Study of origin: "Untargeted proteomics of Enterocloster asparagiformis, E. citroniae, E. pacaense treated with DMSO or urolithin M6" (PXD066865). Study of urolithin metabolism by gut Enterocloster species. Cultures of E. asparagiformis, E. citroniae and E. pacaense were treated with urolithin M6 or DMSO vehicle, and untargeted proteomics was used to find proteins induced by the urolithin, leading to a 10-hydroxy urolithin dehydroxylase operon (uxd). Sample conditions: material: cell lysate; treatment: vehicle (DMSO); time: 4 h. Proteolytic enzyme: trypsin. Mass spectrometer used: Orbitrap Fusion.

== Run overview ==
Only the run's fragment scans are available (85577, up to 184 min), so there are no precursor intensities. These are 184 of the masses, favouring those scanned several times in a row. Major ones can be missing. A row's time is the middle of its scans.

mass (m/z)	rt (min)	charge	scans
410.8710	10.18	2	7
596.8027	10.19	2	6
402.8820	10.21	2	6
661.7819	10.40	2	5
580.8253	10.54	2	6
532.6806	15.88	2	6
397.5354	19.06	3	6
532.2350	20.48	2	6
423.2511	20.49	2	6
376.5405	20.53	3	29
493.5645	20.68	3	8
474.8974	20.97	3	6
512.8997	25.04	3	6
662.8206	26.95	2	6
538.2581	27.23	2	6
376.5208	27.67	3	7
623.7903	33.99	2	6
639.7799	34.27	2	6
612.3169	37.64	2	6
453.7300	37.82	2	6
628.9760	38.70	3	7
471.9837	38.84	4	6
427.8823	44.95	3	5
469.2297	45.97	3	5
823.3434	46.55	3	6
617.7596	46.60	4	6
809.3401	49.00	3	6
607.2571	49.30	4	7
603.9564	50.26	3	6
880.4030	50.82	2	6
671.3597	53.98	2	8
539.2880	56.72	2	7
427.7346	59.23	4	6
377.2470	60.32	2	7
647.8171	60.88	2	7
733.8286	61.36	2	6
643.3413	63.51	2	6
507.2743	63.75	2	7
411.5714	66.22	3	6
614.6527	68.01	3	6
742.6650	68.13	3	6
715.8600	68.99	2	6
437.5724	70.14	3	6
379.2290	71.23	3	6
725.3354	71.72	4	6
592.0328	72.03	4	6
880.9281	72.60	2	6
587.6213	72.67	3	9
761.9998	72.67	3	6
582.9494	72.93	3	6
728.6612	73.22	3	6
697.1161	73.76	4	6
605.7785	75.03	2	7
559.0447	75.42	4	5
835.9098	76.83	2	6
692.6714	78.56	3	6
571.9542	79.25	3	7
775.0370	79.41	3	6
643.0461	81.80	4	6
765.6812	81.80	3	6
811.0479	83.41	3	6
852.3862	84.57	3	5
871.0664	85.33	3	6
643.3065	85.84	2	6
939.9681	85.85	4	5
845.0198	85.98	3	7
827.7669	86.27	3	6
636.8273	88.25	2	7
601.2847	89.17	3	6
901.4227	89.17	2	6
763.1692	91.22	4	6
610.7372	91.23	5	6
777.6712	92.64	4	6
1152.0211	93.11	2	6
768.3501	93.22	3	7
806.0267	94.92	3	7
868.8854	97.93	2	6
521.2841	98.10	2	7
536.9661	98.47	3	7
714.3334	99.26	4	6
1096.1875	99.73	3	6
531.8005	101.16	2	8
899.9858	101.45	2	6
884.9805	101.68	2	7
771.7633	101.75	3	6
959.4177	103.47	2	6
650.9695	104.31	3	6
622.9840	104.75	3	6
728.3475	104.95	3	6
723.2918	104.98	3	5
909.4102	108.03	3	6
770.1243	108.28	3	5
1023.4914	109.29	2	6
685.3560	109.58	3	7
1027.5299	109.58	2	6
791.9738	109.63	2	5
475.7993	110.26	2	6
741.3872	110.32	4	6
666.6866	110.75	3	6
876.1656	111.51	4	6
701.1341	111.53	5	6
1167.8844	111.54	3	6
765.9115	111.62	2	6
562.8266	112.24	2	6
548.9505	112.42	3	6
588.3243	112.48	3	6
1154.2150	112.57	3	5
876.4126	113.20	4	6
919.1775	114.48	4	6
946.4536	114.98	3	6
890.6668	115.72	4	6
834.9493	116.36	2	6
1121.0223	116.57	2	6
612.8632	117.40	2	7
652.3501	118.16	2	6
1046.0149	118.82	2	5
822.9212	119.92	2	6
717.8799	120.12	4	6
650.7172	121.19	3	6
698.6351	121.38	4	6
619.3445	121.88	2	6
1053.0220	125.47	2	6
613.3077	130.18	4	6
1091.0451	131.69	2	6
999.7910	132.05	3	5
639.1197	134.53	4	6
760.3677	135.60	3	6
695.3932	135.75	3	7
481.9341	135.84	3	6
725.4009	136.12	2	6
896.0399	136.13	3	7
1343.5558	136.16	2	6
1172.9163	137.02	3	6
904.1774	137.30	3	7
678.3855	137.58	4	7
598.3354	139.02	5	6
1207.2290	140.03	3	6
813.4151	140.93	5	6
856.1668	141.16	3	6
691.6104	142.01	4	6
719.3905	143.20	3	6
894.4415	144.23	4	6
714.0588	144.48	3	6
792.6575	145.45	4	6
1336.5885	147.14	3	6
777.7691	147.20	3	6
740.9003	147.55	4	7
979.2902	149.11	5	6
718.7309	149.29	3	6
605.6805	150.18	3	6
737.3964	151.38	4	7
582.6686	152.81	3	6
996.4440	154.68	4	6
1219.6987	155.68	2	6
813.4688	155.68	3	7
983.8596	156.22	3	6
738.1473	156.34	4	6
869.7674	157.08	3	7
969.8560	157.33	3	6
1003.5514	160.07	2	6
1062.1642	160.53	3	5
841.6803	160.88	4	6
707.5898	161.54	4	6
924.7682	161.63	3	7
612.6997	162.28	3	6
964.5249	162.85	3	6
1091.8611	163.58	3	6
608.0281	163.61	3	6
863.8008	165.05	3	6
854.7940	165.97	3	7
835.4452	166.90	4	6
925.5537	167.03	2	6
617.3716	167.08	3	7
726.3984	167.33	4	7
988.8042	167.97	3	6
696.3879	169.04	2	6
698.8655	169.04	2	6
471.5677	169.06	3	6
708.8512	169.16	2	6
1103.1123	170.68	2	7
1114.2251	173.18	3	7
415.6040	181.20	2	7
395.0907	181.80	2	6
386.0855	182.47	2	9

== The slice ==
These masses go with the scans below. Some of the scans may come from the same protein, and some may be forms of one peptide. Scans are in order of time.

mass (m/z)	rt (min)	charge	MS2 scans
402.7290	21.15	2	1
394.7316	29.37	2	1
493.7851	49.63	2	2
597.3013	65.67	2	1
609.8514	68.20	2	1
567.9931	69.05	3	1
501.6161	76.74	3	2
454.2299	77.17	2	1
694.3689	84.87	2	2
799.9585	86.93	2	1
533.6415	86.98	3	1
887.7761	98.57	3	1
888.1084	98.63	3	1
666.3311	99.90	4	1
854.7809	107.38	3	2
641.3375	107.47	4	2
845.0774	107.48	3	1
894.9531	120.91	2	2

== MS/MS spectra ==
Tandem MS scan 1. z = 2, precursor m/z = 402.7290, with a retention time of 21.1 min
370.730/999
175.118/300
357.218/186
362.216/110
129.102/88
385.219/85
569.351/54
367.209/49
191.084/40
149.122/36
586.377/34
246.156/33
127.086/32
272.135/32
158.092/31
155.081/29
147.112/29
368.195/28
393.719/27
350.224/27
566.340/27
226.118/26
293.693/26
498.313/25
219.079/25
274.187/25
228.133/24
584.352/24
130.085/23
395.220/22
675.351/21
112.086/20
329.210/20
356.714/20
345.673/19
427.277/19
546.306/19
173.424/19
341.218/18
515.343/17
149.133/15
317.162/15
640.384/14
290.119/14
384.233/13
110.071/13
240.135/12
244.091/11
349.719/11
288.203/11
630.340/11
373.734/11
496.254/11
Assigned peaks:
175.118,y1 +R
515.343,y4 +ALR
586.377,y5 +A
293.693,y5 2+
329.210,y6 2+ +A
219.079,b2 +M(+15.99)A
290.119,b3 +A
630.340,b6 +ALR
158.092,y1-NH3
427.277,y3-NH3
498.313,y4-NH3
569.351,y5-NH3
640.384,y6-NH3
155.081,b2-CH4SO
226.118,b3-CH4SO
566.340,b6-CH4SO
191.084,a2
370.730,precursor-CH4SO 2+
393.719,precursor-H2O 2+
112.086,immonium R-NH3
Best candidate: M(+15.99)AAALRR, probability 0.98
From: NADP-reducing hydrogenase subunit HndD (ABID13_003480, A0ABV2G0L8, Enterocloster citroniae)

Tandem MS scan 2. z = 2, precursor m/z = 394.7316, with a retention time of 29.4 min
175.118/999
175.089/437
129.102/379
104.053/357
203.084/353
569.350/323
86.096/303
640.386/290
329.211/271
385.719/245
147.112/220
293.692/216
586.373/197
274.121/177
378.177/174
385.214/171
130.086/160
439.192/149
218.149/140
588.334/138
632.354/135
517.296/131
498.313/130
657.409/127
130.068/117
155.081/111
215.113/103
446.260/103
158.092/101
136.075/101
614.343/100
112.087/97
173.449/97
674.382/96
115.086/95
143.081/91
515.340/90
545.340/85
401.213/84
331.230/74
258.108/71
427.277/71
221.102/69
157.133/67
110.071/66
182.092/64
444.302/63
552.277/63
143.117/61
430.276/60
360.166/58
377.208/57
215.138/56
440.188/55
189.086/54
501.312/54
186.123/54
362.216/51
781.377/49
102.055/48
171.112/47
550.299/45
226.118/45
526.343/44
Against scan 1, this peptide measures about 15.99 Da lighter. The peaks in common include scan 1's y1, y4, y5, y5 2+ and y6 2+. Shifted by that mass: scan 1's b2 to 203.084, b3 to 274.121, b6 to 614.343.
Assigned peaks:
175.118,y1 +R
444.302,y3 +LR
515.340,y4 +A
586.373,y5 +A
293.692,y5 2+
657.409,y6 +A
329.211,y6 2+
203.084,b2 +MA
274.121,b3 +A
614.343,b6 +ALR
158.092,y1-NH3
427.277,y3-NH3
498.313,y4-NH3
569.350,y5-NH3
640.386,y6-NH3
175.089,a2
115.086,AA-CO internal
143.081,AA internal
86.096,immonium L/I
104.053,immonium M
112.087,immonium R-NH3
Best candidate: MAAALRR, probability 0.98
From: NADP-reducing hydrogenase subunit HndD (ABID13_003480, A0ABV2G0L8, Enterocloster citroniae)

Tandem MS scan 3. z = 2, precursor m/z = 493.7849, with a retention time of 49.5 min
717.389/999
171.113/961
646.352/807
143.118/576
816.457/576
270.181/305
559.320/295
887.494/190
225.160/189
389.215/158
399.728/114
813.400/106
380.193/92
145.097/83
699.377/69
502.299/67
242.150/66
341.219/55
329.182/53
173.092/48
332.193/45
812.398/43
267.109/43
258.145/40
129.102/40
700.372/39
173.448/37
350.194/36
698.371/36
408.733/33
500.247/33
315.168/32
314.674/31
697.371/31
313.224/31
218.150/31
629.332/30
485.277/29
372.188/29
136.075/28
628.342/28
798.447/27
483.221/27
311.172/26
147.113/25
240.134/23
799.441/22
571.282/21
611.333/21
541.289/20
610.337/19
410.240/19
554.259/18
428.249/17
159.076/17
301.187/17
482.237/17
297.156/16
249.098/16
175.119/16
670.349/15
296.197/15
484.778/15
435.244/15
Assigned peaks:
147.113,y1 +K
218.150,y2 +A
332.193,y3 +N
389.215,y4 +G
502.299,y5 +L
559.320,y6 +G
646.352,y7 +S
717.389,y8 +A
816.457,y9 +V
408.733,y9 2+
887.494,y10 +A
171.113,b2 +VA
270.181,b3 +V
341.219,b4 +A
428.249,b5 +S
485.277,b6 +G
129.102,y1-H2O
315.168,y3-NH3
372.188,y4-NH3
628.342,y7-H2O
629.332,y7-NH3
314.674,y7-H2O 2+
699.377,y8-H2O
350.194,y8-H2O 2+
798.447,y9-H2O
399.728,y9-H2O 2+
435.244,y10-H2O 2+
410.240,b5-H2O
143.118,a2
313.224,a4
484.778,precursor-H2O 2+
159.076,AS internal
240.134,VAS-H2O internal
242.150,AVA internal
258.145,VAS internal
329.182,AVAS internal
Best candidate: VAVASGLGNAK, probability 0.99
From: NADP-reducing hydrogenase subunit HndD (ABID13_003480, A0ABV2G0L8, Enterocloster citroniae)

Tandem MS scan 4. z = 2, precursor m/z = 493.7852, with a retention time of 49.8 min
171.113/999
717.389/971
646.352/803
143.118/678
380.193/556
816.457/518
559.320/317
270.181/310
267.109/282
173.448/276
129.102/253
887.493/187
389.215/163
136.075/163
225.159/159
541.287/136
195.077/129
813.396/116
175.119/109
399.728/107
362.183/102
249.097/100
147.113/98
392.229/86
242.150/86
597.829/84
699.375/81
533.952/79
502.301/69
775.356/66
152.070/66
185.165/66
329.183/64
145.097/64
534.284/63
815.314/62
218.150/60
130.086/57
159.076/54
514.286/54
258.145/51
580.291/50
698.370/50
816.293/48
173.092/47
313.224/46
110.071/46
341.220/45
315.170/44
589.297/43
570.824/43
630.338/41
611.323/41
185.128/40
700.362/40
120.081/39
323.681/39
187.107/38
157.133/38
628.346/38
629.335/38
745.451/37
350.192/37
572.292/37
Same precursor as scan 3 and at about the same time. Recurring here: scan 3's y2, y4, y5, y6, y7, y8, y9 and y10.
Assigned peaks:
147.113,y1 +K
218.150,y2 +A
389.215,y4 +GN
502.301,y5 +L
559.320,y6 +G
646.352,y7 +S
323.681,y7 2+
717.389,y8 +A
816.457,y9 +V
887.493,y10 +A
171.113,b2 +VA
270.181,b3 +V
341.220,b4 +A
129.102,y1-H2O
130.086,y1-NH3
315.170,y3-NH3
628.346,y7-H2O
699.375,y8-H2O
700.362,y8-NH3
350.192,y8-H2O 2+
399.728,y9-H2O 2+
143.118,a2
313.224,a4
159.076,AS internal
242.150,AVA internal
258.145,VAS internal
329.183,AVAS internal
Best candidate: VAVASGLGNAK, probability 0.99
From: NADP-reducing hydrogenase subunit HndD (ABID13_003480, A0ABV2G0L8, Enterocloster citroniae)

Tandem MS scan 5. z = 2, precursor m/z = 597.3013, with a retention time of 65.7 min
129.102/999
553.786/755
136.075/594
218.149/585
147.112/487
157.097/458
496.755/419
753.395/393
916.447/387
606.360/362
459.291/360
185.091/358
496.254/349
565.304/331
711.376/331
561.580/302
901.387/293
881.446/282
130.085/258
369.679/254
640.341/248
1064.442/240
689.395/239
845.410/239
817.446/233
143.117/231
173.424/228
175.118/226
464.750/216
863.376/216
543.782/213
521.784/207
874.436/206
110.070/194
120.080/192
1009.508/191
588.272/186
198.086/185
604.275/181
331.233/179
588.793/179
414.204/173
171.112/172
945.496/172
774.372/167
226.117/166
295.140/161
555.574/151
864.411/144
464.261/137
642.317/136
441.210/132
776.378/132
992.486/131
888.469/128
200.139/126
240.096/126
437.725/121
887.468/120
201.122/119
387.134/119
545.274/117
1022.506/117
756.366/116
Assigned peaks:
147.112,y1 +K
218.149,y2 +A
331.233,y3 +I
459.291,y5 +GA
606.360,y6 +F
753.395,y7 +M(+15.99)
881.446,y8 +Q
1009.508,y9 +Q
553.786,y10 2+ +P
185.091,b2 +SP
441.210,b4 +QQ
863.376,b8
129.102,y1-H2O
130.085,y1-NH3
200.139,y2-H2O
201.122,y2-NH3
689.395,y7-CH4SO
992.486,y9-NH3
521.784,y10-CH4SO 2+
545.274,y10-NH3 2+
295.140,b3-H2O
157.097,a2
565.304,precursor-CH4SO 2+
588.793,precursor-NH3 2+
226.117,PQ internal
120.080,immonium F
Best candidate: SPQQM(+15.99)FGAIAK, probability 0.99
From: NADP-reducing hydrogenase subunit HndD (ABID13_003480, A0ABV2G0L8, Enterocloster citroniae)

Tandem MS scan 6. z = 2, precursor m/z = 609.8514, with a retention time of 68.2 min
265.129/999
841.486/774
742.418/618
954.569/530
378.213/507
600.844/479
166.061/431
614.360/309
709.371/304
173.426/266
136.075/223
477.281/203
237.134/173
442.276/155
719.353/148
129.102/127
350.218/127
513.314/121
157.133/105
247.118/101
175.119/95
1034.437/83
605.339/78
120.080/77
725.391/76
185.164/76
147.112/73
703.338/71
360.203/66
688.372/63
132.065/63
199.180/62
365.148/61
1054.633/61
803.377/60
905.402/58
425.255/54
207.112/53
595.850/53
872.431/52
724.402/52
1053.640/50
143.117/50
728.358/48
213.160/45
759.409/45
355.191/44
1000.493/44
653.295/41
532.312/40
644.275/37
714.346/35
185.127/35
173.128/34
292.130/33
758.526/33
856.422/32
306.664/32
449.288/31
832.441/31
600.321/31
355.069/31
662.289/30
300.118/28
Assigned peaks:
175.119,y1 +R
442.276,y4 +PAV
513.314,y5 +A
614.360,y6 +T
742.418,y7 +Q
841.486,y8 +V
954.569,y9 +I
1053.640,y10 +V
166.061,b1 +(+27.99)-H
265.129,b2 +V
378.213,b3 +I
477.281,b4 +V
605.339,b5 +Q
425.255,y4-NH3
724.402,y7-H2O
725.391,y7-NH3
247.118,b2-H2O
360.203,b3-H2O
688.372,b6-H2O
759.409,b7-H2O
237.134,a2
350.218,a3
449.288,a4
600.844,precursor-H2O 2+
185.164,VI-CO internal
213.160,VI internal
Best candidate: (+27.99)-HVIVQTAPAVR, probability 0.85
From: NADP-reducing hydrogenase subunit HndD (ABID13_003480, A0ABV2G0L8, Enterocloster citroniae)

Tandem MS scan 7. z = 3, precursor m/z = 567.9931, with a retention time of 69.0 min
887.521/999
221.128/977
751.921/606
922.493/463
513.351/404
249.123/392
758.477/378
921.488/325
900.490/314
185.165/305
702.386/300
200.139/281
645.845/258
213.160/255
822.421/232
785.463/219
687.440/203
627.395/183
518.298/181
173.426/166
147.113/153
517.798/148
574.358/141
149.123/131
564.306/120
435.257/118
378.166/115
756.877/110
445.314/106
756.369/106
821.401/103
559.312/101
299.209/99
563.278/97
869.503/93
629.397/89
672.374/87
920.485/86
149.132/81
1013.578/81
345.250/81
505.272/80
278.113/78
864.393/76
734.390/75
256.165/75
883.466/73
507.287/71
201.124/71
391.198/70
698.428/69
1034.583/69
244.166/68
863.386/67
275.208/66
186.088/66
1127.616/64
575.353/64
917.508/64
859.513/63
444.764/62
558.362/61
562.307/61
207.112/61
Assigned peaks:
147.113,y1 +K
513.351,y4 +PIR
627.395,y5 +N
698.428,y6 +A
785.463,y7 +S
900.490,y8 +D
1013.578,y9 +I
507.287,y9 2+
1127.616,y10 +N
564.306,y10 2+
645.845,y11 2+ +Y
702.386,y12 2+ +L
751.921,y13 2+ +V
200.139,b2 +AK
299.209,b3 +V
575.353,b5 +LY
917.508,b8 +NID
883.466,y8-NH3
672.374,b6-NH3
391.198,LYN internal
Best candidate: AKVLYNIDSANPIRK, probability 0.99
From: NADP-reducing hydrogenase subunit HndD (ABID13_003480, A0ABV2G0L8, Enterocloster citroniae)

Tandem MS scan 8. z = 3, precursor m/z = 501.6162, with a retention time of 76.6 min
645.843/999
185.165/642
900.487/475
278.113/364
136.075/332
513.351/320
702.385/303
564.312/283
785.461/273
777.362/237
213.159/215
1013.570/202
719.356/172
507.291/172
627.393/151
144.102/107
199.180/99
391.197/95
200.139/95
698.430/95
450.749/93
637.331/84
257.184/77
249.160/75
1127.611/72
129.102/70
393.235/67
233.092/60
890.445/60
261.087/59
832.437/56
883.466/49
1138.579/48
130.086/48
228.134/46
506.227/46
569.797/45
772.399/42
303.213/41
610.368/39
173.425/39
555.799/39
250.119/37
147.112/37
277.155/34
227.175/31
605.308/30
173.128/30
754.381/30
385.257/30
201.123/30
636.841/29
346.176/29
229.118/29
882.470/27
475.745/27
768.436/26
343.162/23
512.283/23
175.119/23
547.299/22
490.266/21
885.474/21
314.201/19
Compared with scan 7, this peptide measures about 199.13 Da lighter. Shared peaks include that scan's y7, y8, y9, y9 2+, y10, y10 2+, y11 2+ and y12 2+.
Assigned peaks:
147.112,y1 +K
303.213,y2 +R
513.351,y4 +PI
627.393,y5 +N
314.201,y5 2+
698.430,y6 +A
785.461,y7 +S
393.235,y7 2+
900.487,y8 +D
450.749,y8 2+
1013.570,y9 +I
507.291,y9 2+
1127.611,y10 +N
564.312,y10 2+
645.843,y11 2+ +Y
702.385,y12 2+ +L
213.159,b2 +VL
490.266,b4 +YN
129.102,y1-H2O
130.086,y1-NH3
200.139,y3-NH3 2+
610.368,y5-NH3
768.436,y7-NH3
882.470,y8-H2O
883.466,y8-NH3
555.799,y10-NH3 2+
636.841,y11-H2O 2+
637.331,y11-NH3 2+
185.165,a2
201.123,ID-CO internal
228.134,NI internal
229.118,ID internal
249.160,LY-CO internal
250.119,YN-CO internal
277.155,LY internal
278.113,YN internal
343.162,NID internal
391.197,LYN internal
506.227,YNID internal
136.075,immonium Y
Best candidate: VLYNIDSANPIRK, probability 0.99
From: NADP-reducing hydrogenase subunit HndD (ABID13_003480, A0ABV2G0L8, Enterocloster citroniae)

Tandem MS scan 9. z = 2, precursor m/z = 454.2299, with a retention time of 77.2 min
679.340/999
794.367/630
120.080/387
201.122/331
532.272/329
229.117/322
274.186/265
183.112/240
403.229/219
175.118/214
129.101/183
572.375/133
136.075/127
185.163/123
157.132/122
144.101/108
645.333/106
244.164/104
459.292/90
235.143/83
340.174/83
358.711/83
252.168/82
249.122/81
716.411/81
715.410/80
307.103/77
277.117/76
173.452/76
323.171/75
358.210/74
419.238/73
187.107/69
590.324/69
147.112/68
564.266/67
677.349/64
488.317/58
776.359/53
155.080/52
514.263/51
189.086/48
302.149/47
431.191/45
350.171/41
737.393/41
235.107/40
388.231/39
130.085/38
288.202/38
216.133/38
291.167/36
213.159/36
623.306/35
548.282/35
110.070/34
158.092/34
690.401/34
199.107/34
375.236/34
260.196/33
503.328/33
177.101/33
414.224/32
Assigned peaks:
175.118,y1 +R
274.186,y2 +V
403.229,y3 +E
532.272,y4 +E
679.340,y5 +F
340.174,y5 2+
794.367,y6 +D
229.117,b2 +LD
158.092,y1-NH3
514.263,y4-H2O
776.359,y6-H2O
201.122,a2
249.122,FE-CO internal
277.117,FE internal
120.080,immonium F
Best candidate: LDFEEVR, probability 0.99
From: NADP-reducing hydrogenase subunit HndD (ABID13_003480, A0ABV2G0L8, Enterocloster citroniae)

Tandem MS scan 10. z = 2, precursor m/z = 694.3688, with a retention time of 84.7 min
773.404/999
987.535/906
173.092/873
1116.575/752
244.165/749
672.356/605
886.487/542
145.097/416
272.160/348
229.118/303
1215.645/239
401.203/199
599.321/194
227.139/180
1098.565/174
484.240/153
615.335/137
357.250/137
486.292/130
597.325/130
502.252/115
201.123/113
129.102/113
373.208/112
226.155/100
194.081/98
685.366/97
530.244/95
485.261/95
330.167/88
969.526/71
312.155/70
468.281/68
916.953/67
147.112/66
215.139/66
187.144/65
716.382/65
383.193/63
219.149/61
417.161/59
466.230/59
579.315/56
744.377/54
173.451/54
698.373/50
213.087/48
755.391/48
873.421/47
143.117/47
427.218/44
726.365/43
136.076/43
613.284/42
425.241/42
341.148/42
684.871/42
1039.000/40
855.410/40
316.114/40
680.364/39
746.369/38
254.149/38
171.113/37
Assigned peaks:
147.112,y1 +K
244.165,y2 +P
357.250,y3 +L
486.292,y4 +E
672.356,y6 +GE
886.487,y8 +LT
987.535,y9 +T
1116.575,y10 +E
1215.645,y11 +V
173.092,b2 +TA
272.160,b3 +V
401.203,b4 +E
502.252,b5 +T
615.335,b6 +L
716.382,b7 +T
773.404,b8 +G
129.102,y1-H2O
226.155,y2-H2O
227.139,y2-NH3
468.281,y4-H2O
969.526,y9-H2O
485.261,y9-H2O 2+
1098.565,y10-H2O
599.321,y11-H2O 2+
254.149,b3-H2O
383.193,b4-H2O
484.240,b5-H2O
597.325,b6-H2O
698.373,b7-H2O
755.391,b8-H2O
145.097,a2
373.208,a4
685.366,precursor-H2O 2+
143.117,AV-CO internal
171.113,AV internal
187.144,TL-CO internal
201.123,VE-CO internal
215.139,TL internal
229.118,VE internal
312.155,VET-H2O internal
316.114,GEE internal
330.167,VET internal
417.161,TGEE internal
Best candidate: TAVETLTGEELPK, probability 0.99
From: NADP-reducing hydrogenase subunit HndD (ABID13_003480, A0ABV2G0L8, Enterocloster citroniae)

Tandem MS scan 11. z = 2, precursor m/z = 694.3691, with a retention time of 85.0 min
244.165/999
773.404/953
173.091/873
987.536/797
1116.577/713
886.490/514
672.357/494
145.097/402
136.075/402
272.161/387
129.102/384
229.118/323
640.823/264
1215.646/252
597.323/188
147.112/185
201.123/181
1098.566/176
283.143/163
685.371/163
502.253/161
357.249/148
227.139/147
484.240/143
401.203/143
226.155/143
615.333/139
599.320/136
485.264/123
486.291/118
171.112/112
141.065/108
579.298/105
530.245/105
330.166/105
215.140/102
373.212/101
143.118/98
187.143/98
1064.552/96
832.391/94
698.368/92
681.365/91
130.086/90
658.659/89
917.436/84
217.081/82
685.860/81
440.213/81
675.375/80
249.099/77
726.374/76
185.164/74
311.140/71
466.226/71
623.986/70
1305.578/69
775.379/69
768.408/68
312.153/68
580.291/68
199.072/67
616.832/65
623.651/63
The same precursor as scan 10 and at about the same time. Shared peaks include scan 10's y2, y3, y4, y6, y8, y9, y10 and y11.
Assigned peaks:
147.112,y1 +K
244.165,y2 +P
357.249,y3 +L
486.291,y4 +E
672.357,y6 +GE
886.490,y8 +LT
987.536,y9 +T
1116.577,y10 +E
1215.646,y11 +V
173.091,b2 +TA
272.161,b3 +V
401.203,b4 +E
502.253,b5 +T
615.333,b6 +L
773.404,b8 +TG
129.102,y1-H2O
130.086,y1-NH3
226.155,y2-H2O
227.139,y2-NH3
485.264,y9-H2O 2+
1098.566,y10-H2O
599.320,y11-H2O 2+
484.240,b5-H2O
597.323,b6-H2O
698.368,b7-H2O
145.097,a2
685.860,precursor-NH3 2+
143.118,AV-CO internal
171.112,AV internal
187.143,TL-CO internal
201.123,VE-CO internal
215.140,TL internal
229.118,VE internal
312.153,VET-H2O internal
330.166,VET internal
Best candidate: TAVETLTGEELPK, probability 0.99
From: NADP-reducing hydrogenase subunit HndD (ABID13_003480, A0ABV2G0L8, Enterocloster citroniae)

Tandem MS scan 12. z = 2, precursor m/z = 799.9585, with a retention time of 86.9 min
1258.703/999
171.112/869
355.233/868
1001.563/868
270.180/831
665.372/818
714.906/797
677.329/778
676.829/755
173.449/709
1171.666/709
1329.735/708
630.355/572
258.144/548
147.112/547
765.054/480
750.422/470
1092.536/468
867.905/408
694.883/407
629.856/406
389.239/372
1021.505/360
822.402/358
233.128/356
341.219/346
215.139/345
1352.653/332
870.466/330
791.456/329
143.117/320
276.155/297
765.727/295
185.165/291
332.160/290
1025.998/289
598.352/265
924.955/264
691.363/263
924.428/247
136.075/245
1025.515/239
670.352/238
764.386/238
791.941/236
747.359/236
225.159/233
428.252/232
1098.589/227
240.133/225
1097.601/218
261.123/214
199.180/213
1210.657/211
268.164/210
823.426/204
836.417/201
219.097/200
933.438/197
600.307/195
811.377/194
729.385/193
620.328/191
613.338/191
Compared with scan 4, the neutral mass is about 612.35 Da heavier. Shared peaks include that scan's b2, b3, b4 and y1. Moved by the same mass, divided by the ion's charge: scan 4's y4 to 1001.563 (y9 here), y6 to 1171.666 (y11 here), y7 to 1258.703 (y12 here), y7 2+ to 629.856 (y12 2+ here), y8 to 1329.735 (y13 here).
Assigned peaks:
147.112,y1 +K
276.155,y2 +E
389.239,y3 +L
1001.563,y9
1171.666,y11 +GL
1258.703,y12 +S
629.856,y12 2+
1329.735,y13 +A
665.372,y13 2+
714.906,y14 2+ +V
750.422,y15 2+ +A
171.112,b2 +VA
270.180,b3 +V
341.219,b4 +A
428.252,b5 +S
598.352,b7 +GL
1097.601,b12
1210.657,b13 +L
258.144,y2-H2O
823.426,b10-NH3
143.117,a2
791.456,precursor-NH3 2+
630.355,y12 2+ iso1
Best candidate: VAVASGLGNAKELLEK, probability 0.99
From: NADP-reducing hydrogenase subunit HndD (ABID13_003480, A0ABV2G0L8, Enterocloster citroniae)

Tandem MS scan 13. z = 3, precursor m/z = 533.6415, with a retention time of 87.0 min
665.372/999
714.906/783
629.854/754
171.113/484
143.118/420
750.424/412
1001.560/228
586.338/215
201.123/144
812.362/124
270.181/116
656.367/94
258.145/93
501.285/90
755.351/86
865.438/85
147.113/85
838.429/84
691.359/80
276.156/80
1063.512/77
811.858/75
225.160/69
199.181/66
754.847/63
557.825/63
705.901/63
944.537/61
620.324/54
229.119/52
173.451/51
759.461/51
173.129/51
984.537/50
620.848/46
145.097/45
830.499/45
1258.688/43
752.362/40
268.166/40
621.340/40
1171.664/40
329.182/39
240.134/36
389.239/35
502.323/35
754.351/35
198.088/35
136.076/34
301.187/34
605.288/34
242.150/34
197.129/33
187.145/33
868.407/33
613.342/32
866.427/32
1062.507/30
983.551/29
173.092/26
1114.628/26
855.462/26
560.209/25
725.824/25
The same neutral mass as scan 12, in a different charge state and at about the same time. Shared peaks include scan 12's y3, y9, y11, y12, y12 2+, y13 2+, y14 2+ and y15 2+.
Assigned peaks:
147.113,y1 +K
276.156,y2 +E
389.239,y3 +L
502.323,y4 +L
759.461,y6 +KE
830.499,y7 +A
944.537,y8 +N
1001.560,y9 +G
501.285,y9 2+
557.825,y10 2+ +L
1171.664,y11 +G
586.338,y11 2+
1258.688,y12 +S
629.854,y12 2+
665.372,y13 2+ +A
714.906,y14 2+ +V
750.424,y15 2+ +A
171.113,b2 +VA
270.181,b3 +V
258.145,y2-H2O
983.551,y9-H2O
984.537,y9-NH3
620.848,y12-H2O 2+
621.340,y12-NH3 2+
656.367,y13-H2O 2+
705.901,y14-H2O 2+
143.118,a2
242.150,AVA internal
329.182,AKE internal
Best candidate: VAVASGLGNAKELLEK, probability 0.99
From: NADP-reducing hydrogenase subunit HndD (ABID13_003480, A0ABV2G0L8, Enterocloster citroniae)

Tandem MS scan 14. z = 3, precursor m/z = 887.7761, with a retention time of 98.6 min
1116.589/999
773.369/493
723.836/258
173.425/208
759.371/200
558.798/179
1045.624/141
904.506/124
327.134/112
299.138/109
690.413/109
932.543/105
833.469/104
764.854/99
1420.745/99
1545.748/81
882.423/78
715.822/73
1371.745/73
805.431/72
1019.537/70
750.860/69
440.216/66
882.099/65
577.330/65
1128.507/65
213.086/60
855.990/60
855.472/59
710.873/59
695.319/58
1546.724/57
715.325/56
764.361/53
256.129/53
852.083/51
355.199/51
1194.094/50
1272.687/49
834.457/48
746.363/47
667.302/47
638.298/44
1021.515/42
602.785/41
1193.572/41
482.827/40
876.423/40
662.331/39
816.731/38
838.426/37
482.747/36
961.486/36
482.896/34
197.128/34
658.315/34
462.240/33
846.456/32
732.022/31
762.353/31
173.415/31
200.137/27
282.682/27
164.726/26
Assigned peaks:
577.330,y5
690.413,y6 +I
805.431,y7 +D
904.506,y8 +V
1019.537,y9 +D
1116.589,y10 +P
558.798,y10 2+
1272.687,y12 +GV
846.456,b7
961.486,b8 +D
602.785,b10 2+ +QD
638.298,b11 2+ +A
695.319,b12 2+ +N
723.836,b13 2+ +G
1545.748,b14 +V
773.369,b14 2+
1193.572,b22 2+
715.325,b13-NH3 2+
764.361,b14-H2O 2+
764.854,b14-NH3 2+
882.099,precursor-NH3 3+
197.128,VP internal
213.086,PD internal
715.822,b13-NH3 2+ iso1
Best candidate: KFEIGRDDQDANGVPDVDISITTR, probability 0.99
From: NADP-reducing hydrogenase subunit HndD (ABID13_003480, A0ABV2G0L8, Enterocloster citroniae)

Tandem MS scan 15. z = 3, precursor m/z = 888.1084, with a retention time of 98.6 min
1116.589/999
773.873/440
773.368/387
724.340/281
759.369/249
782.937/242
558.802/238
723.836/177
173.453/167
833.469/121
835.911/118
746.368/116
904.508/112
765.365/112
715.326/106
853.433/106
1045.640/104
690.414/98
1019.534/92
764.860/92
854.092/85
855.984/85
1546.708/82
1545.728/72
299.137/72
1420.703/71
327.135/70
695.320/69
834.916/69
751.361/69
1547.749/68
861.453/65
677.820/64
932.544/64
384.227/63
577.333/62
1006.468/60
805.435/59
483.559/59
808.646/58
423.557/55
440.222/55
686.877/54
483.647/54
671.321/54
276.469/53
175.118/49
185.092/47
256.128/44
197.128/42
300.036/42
Assigned peaks:
175.118,y1 +R
577.333,y5
690.414,y6 +I
805.435,y7 +D
904.508,y8 +V
1019.534,y9 +D
1116.589,y10 +P
558.802,y10 2+
695.320,b12 2+
723.836,b13 2+ +G
1545.728,b14 +V
773.368,b14 2+
715.326,b13-NH3 2+
764.860,b14-NH3 2+
197.128,VP internal
724.340,b13 2+ iso1
765.365,b14-NH3 2+ iso1
773.873,b14 2+ iso1
Best candidate: KFEIGRDDQDANGVPDVDISITTR selected as M+1, probability 0.90
From: NADP-reducing hydrogenase subunit HndD (ABID13_003480, A0ABV2G0L8, Enterocloster citroniae)

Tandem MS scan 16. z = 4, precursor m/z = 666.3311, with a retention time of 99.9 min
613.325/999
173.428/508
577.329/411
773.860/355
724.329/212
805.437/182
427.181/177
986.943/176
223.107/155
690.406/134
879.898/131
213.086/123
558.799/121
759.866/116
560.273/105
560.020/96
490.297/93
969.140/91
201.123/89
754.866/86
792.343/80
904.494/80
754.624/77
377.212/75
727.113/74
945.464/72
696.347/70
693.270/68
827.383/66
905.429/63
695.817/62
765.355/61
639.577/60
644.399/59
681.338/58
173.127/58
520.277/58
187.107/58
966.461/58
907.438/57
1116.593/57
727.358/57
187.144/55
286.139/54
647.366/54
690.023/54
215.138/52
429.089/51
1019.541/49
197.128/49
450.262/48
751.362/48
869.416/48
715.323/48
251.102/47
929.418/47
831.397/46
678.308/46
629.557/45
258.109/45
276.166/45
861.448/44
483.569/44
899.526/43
Relative to scan 14, the neutral mass is about 0.99 Da heavier. Shared peaks include scan 14's y5, y6, y7, y8, y9, y10 and y10 2+. Shifted by that mass, divided by the ion's charge: that scan's b12 2+ to 695.817, b13 2+ to 724.329, b14 2+ to 773.860.
Assigned peaks:
377.212,y3 +TTR
490.297,y4 +I
577.329,y5 +S
690.406,y6 +I
805.437,y7 +D
904.494,y8 +V
1019.541,y9 +D
1116.593,y10 +P
558.799,y10 2+
966.461,y18 2+
276.166,b2 +KF
695.817,b12 2+
724.329,b13 2+ +G
773.860,b14 2+ +V
879.898,b16 2+ +PD
929.418,b17 2+ +V
986.943,b18 2+ +D
715.323,b13-H2O 2+
765.355,b14-NH3 2+
427.181,PDVD internal
Best candidate: KFEIGRDDQDAN(+0.98)GVPDVDISITTR, probability 0.80
From: NADP-reducing hydrogenase subunit HndD (ABID13_003480, A0ABV2G0L8, Enterocloster citroniae), if the peptide is right

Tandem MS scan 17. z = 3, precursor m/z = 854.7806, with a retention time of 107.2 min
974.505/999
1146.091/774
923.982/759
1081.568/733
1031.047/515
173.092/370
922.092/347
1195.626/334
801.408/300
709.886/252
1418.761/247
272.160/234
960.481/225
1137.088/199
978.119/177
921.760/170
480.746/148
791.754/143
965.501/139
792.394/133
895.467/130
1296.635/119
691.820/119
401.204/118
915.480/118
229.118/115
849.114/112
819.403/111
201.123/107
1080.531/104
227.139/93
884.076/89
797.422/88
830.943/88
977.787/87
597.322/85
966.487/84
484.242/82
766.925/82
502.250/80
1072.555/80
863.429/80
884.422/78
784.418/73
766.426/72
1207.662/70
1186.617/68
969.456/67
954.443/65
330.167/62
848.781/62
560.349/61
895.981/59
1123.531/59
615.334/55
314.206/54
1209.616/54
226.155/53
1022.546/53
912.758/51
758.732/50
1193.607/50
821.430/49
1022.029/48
Against scan 11, this peptide measures about 1174.60 Da heavier. The peaks in common include scan 11's b2, b3, b4, b5 and b6. Moved by the same mass: scan 11's y2 to 1418.761 (y12 here).
Assigned peaks:
560.349,y5
965.501,y8 +FEE
1080.531,y9 +D
1193.607,y10 +L
1418.761,y12 +PK
709.886,y12 2+
766.426,y13 2+ +L
830.943,y14 2+ +E
895.467,y15 2+ +E
923.982,y16 2+ +G
974.505,y17 2+ +T
1031.047,y18 2+ +L
1081.568,y19 2+ +T
1146.091,y20 2+ +E
1195.626,y21 2+ +V
797.422,y21 3+
173.092,b2 +TA
272.160,b3 +V
401.204,b4 +E
502.250,b5 +T
615.334,b6 +L
801.408,y7-NH3
1072.555,y19-H2O 2+
1137.088,y20-H2O 2+
1186.617,y21-H2O 2+
484.242,b5-H2O
848.781,precursor-H2O 3+
849.114,precursor-NH3 3+
201.123,VE-CO internal
226.155,PK internal
229.118,VE internal
330.167,VET internal
766.925,y13 2+ iso1
Best candidate: TAVETLTGEELPKLDFEEVRGTK, probability 0.99
From: NADP-reducing hydrogenase subunit HndD (ABID13_003480, A0ABV2G0L8, Enterocloster citroniae)

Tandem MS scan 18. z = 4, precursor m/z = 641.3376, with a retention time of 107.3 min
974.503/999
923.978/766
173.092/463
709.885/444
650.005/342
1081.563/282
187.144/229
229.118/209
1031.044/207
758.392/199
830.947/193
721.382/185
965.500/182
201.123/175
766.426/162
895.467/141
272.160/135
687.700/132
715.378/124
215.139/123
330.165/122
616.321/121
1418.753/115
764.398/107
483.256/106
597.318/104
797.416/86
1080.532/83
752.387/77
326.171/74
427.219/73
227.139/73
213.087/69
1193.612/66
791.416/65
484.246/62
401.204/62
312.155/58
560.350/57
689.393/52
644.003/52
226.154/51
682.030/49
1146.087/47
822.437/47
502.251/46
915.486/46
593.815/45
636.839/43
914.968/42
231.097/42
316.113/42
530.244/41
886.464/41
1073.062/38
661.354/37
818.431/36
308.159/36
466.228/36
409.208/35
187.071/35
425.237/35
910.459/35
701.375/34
Same neutral mass as scan 17, in a different charge state and at about the same time. Recurring here: scan 17's y14 2+, y15 2+, y16 2+, y17 2+, y18 2+, y19 2+, y20 2+ and y21 3+.
Assigned peaks:
560.350,y5
689.393,y6 +E
818.431,y7 +E
965.500,y8 +F
483.256,y8 2+
1080.532,y9 +D
1193.612,y10 +L
661.354,y11 2+ +K
1418.753,y12 +P
709.885,y12 2+
766.426,y13 2+ +L
830.947,y14 2+ +E
895.467,y15 2+ +E
923.978,y16 2+ +G
616.321,y16 3+
974.503,y17 2+ +T
650.005,y17 3+
1031.044,y18 2+ +L
687.700,y18 3+
1081.563,y19 2+ +T
721.382,y19 3+
1146.087,y20 2+ +E
764.398,y20 3+
797.416,y21 3+ +V
173.092,b2 +TA
272.160,b3 +V
401.204,b4 +E
502.251,b5 +T
701.375,y12-NH3 2+
822.437,y14-NH3 2+
886.464,y15-H2O 2+
914.968,y16-H2O 2+
1073.062,y19-NH3 2+
636.839,precursor-H2O 4+
187.071,GE internal
187.144,TL-CO internal
201.123,VE-CO internal
213.087,ET-H2O internal
215.139,TL internal
226.154,PK internal
229.118,VE internal
231.097,ET internal
312.155,VET-H2O internal
316.113,GEE internal
330.165,VET internal
Best candidate: TAVETLTGEELPKLDFEEVRGTK, probability 0.99
From: NADP-reducing hydrogenase subunit HndD (ABID13_003480, A0ABV2G0L8, Enterocloster citroniae)

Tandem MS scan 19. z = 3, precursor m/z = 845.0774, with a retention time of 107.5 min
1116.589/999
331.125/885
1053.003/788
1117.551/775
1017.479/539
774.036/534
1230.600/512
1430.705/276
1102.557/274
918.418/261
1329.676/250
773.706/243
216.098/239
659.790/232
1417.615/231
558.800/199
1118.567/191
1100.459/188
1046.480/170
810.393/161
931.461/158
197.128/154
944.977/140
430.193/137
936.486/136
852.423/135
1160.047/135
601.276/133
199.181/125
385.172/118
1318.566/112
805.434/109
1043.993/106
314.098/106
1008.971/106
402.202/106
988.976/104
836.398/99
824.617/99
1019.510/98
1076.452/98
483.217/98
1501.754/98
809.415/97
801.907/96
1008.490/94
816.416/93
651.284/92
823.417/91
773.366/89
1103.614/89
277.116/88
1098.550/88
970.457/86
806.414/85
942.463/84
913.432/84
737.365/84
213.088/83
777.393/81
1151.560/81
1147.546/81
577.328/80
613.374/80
Compared with scan 14, the neutral mass is about 128.10 Da lighter. Shared peaks include that scan's y5, y7, y10 and y10 2+. Moved by the same mass, divided by the ion's charge: that scan's b13 2+ to 659.790 (b12 2+ here).
Assigned peaks:
577.328,y5
805.434,y7 +DI
1116.589,y10 +PDV
558.800,y10 2+
1043.993,y19 2+
277.116,b2 +FE
1076.452,b9
1318.566,b12 +ANG
659.790,b12 2+
1417.615,b13 +V
651.284,b12-NH3 2+
Best candidate: FEIGRDDQDANGVPDVDISITTR, probability 0.80
From: NADP-reducing hydrogenase subunit HndD (ABID13_003480, A0ABV2G0L8, Enterocloster citroniae), if the peptide is right

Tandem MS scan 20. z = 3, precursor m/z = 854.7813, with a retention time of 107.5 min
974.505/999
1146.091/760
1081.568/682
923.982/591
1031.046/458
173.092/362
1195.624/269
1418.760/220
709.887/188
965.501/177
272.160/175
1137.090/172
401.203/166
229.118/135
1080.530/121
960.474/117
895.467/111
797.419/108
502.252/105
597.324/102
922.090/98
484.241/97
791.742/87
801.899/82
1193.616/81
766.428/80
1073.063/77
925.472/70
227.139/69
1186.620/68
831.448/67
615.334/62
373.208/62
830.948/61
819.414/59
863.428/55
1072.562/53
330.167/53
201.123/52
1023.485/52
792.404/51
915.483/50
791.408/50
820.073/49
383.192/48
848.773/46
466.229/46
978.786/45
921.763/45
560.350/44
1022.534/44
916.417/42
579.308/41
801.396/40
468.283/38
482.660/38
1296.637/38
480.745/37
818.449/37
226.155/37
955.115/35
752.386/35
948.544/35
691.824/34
The same neutral mass as scan 18, at another charge and at about the same time. The peaks in common include that scan's y14 2+, y15 2+, y16 2+, y17 2+, y18 2+, y19 2+, y20 2+ and y21 3+.
Assigned peaks:
560.350,y5
965.501,y8 +FEE
1080.530,y9 +D
1193.616,y10 +L
1418.760,y12 +PK
709.887,y12 2+
766.428,y13 2+ +L
830.948,y14 2+ +E
895.467,y15 2+ +E
923.982,y16 2+ +G
974.505,y17 2+ +T
1031.046,y18 2+ +L
1081.568,y19 2+ +T
1146.091,y20 2+ +E
1195.624,y21 2+ +V
797.419,y21 3+
173.092,b2 +TA
272.160,b3 +V
401.203,b4 +E
502.252,b5 +T
615.334,b6 +L
1022.534,y18-NH3 2+
1072.562,y19-H2O 2+
1073.063,y19-NH3 2+
1137.090,y20-H2O 2+
1186.620,y21-H2O 2+
383.192,b4-H2O
484.241,b5-H2O
597.324,b6-H2O
373.208,a4
848.773,precursor-H2O 3+
201.123,VE-CO internal
226.155,PK internal
229.118,VE internal
330.167,VET internal
468.283,ELPK internal
831.448,y14 2+ iso1
Best candidate: TAVETLTGEELPKLDFEEVRGTK, probability 0.99
From: NADP-reducing hydrogenase subunit HndD (ABID13_003480, A0ABV2G0L8, Enterocloster citroniae)

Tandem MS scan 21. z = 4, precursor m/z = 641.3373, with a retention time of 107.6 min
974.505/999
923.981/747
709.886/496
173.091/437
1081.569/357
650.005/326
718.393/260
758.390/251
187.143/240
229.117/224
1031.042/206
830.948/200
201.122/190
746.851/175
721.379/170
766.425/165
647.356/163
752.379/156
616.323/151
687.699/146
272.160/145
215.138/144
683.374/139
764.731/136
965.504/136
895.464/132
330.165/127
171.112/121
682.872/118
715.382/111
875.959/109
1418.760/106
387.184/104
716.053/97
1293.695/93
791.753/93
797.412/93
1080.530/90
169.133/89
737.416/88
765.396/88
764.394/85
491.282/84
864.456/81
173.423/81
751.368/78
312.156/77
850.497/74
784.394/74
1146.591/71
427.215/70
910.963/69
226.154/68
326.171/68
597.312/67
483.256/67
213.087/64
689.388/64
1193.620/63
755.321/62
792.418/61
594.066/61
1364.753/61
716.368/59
The same neutral mass as scan 17, in a different charge state and at about the same time. Shared peaks include that scan's y13 2+, y14 2+, y15 2+, y16 2+, y17 2+, y18 2+, y19 2+ and y21 3+.
Assigned peaks:
689.388,y6
965.504,y8 +FE
483.256,y8 2+
1080.530,y9 +D
1193.620,y10 +L
597.312,y10 2+
1418.760,y12 +PK
709.886,y12 2+
766.425,y13 2+ +L
830.948,y14 2+ +E
895.464,y15 2+ +E
923.981,y16 2+ +G
616.323,y16 3+
974.505,y17 2+ +T
650.005,y17 3+
1031.042,y18 2+ +L
687.699,y18 3+
1081.569,y19 2+ +T
721.379,y19 3+
764.394,y20 3+ +E
797.412,y21 3+ +V
173.091,b2 +TA
272.160,b3 +V
171.112,AV internal
187.143,TL-CO internal
201.122,VE-CO internal
215.138,TL internal
226.154,PK internal
229.117,VE internal
312.156,VET-H2O internal
330.165,VET internal
764.731,y20 3+ iso1
Best candidate: TAVETLTGEELPKLDFEEVRGTK, probability 0.99
From: NADP-reducing hydrogenase subunit HndD (ABID13_003480, A0ABV2G0L8, Enterocloster citroniae)

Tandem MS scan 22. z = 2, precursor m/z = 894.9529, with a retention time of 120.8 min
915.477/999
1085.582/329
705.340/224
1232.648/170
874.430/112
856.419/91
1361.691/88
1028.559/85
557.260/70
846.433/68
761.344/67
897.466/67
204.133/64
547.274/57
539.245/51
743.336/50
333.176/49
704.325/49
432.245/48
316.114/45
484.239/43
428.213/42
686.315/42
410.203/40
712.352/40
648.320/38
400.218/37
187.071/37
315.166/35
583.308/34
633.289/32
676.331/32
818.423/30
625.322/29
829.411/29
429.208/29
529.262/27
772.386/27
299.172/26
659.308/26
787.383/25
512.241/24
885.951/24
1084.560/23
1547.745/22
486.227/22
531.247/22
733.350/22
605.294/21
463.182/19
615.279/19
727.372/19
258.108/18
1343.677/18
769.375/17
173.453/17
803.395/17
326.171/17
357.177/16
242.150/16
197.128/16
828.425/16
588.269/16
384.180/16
Assigned peaks:
204.133,y2 +GK
333.176,y3 +E
432.245,y4 +V
547.274,y5 +D
648.320,y6 +T
705.340,y7 +G
818.423,y8 +I
915.477,y9 +P
1028.559,y10 +L
1085.582,y11 +G
1232.648,y12 +F
1361.691,y13 +E
1547.745,y15 +GE
242.150,b3 +AGL
299.172,b4 +G
428.213,b5 +E
557.260,b6 +E
704.325,b7 +F
761.344,b8 +G
874.430,b9 +L
1084.560,b11 +PI
315.166,y3-H2O
529.262,y5-H2O
897.466,y9-H2O
1343.677,y13-H2O
410.203,b5-H2O
539.245,b6-H2O
686.315,b7-H2O
743.336,b8-H2O
856.419,b9-H2O
400.218,a5
676.331,a7
733.350,a8
846.433,a9
885.951,precursor-H2O 2+
187.071,GE internal
316.114,GEE internal
357.177,GLGE internal
463.182,GEEF internal
484.239,PIGTD internal
583.308,PIGTDV internal
Best candidate: AGLGEEFGLPIGTDVEGK, probability 0.99
From: NADP-reducing hydrogenase subunit HndD (ABID13_003480, A0ABV2G0L8, Enterocloster citroniae)

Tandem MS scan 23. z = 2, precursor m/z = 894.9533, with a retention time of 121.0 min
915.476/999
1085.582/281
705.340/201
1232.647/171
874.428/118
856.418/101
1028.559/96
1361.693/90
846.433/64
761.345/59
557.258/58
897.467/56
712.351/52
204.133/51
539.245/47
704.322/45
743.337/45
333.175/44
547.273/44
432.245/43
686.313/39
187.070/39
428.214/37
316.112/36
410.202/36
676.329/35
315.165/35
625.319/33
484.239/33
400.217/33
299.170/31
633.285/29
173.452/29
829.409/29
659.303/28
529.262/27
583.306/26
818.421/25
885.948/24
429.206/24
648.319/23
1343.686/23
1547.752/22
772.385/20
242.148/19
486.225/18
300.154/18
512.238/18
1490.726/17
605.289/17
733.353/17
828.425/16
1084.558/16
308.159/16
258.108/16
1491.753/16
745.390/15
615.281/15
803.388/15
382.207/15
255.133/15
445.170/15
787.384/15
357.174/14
The same precursor as scan 22 and at about the same time. Shared peaks include that scan's y7, y8, y9, y10, y11, y12, y13 and y15.
Assigned peaks:
204.133,y2 +GK
333.175,y3 +E
432.245,y4 +V
547.273,y5 +D
648.319,y6 +T
705.340,y7 +G
818.421,y8 +I
915.476,y9 +P
1028.559,y10 +L
1085.582,y11 +G
1232.647,y12 +F
1361.693,y13 +E
1490.726,y14 +E
1547.752,y15 +G
242.148,b3 +AGL
299.170,b4 +G
428.214,b5 +E
557.258,b6 +E
704.322,b7 +F
761.345,b8 +G
874.428,b9 +L
1084.558,b11 +PI
315.165,y3-H2O
529.262,y5-H2O
897.467,y9-H2O
1343.686,y13-H2O
410.202,b5-H2O
539.245,b6-H2O
686.313,b7-H2O
743.337,b8-H2O
856.418,b9-H2O
400.217,a5
676.329,a7
733.353,a8
846.433,a9
885.948,precursor-H2O 2+
187.070,GE internal
300.154,LGE internal
316.112,GEE internal
357.174,GLGE internal
484.239,PIGTD internal
583.306,PIGTDV internal
Best candidate: AGLGEEFGLPIGTDVEGK, probability 0.99
From: NADP-reducing hydrogenase subunit HndD (ABID13_003480, A0ABV2G0L8, Enterocloster citroniae)

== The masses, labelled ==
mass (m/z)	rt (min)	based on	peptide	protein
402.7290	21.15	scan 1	M(+15.99)AAALRR	NADP-reducing hydrogenase subunit HndD (A0ABV2G0L8)
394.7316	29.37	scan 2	MAAALRR	NADP-reducing hydrogenase subunit HndD (A0ABV2G0L8)
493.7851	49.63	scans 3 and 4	VAVASGLGNAK	NADP-reducing hydrogenase subunit HndD (A0ABV2G0L8)
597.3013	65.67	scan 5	SPQQM(+15.99)FGAIAK	NADP-reducing hydrogenase subunit HndD (A0ABV2G0L8)
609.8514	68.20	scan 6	(+27.99)-HVIVQTAPAVR	NADP-reducing hydrogenase subunit HndD (A0ABV2G0L8)
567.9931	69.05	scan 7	AKVLYNIDSANPIRK	NADP-reducing hydrogenase subunit HndD (A0ABV2G0L8)
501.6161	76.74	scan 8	VLYNIDSANPIRK	NADP-reducing hydrogenase subunit HndD (A0ABV2G0L8)
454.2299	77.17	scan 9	LDFEEVR	NADP-reducing hydrogenase subunit HndD (A0ABV2G0L8)
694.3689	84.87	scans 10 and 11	TAVETLTGEELPK	NADP-reducing hydrogenase subunit HndD (A0ABV2G0L8)
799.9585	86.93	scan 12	VAVASGLGNAKELLEK	NADP-reducing hydrogenase subunit HndD (A0ABV2G0L8)
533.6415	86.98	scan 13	VAVASGLGNAKELLEK	NADP-reducing hydrogenase subunit HndD (A0ABV2G0L8)
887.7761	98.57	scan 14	KFEIGRDDQDANGVPDVDISITTR	NADP-reducing hydrogenase subunit HndD (A0ABV2G0L8)
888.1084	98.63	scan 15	KFEIGRDDQDANGVPDVDISITTR selected as M+1	NADP-reducing hydrogenase subunit HndD (A0ABV2G0L8)
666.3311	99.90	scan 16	KFEIGRDDQDAN(+0.98)GVPDVDISITTR (uncertain)	NADP-reducing hydrogenase subunit HndD (A0ABV2G0L8), if the peptide is right
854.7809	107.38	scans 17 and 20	TAVETLTGEELPKLDFEEVRGTK	NADP-reducing hydrogenase subunit HndD (A0ABV2G0L8)
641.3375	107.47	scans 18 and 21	TAVETLTGEELPKLDFEEVRGTK	NADP-reducing hydrogenase subunit HndD (A0ABV2G0L8)
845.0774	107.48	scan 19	FEIGRDDQDANGVPDVDISITTR (uncertain)	NADP-reducing hydrogenase subunit HndD (A0ABV2G0L8), if the peptide is right
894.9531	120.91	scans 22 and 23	AGLGEEFGLPIGTDVEGK	NADP-reducing hydrogenase subunit HndD (A0ABV2G0L8)

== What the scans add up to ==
- Scans 1, 2, 3, 4, 5, 6, 7, 8, 9, 10, 11, 12, 13, 14, 15, 17, 18, 20, 21, 22 and 23: 12 peptides of NADP-reducing hydrogenase subunit HndD (ABID13_003480, A0ABV2G0L8, Enterocloster citroniae). These scans cover residues 225-260, 324-334, 360-383, 431-453, 469-484 and 528-542 of its 596 residues. Scans 16 and 19 may belong here too.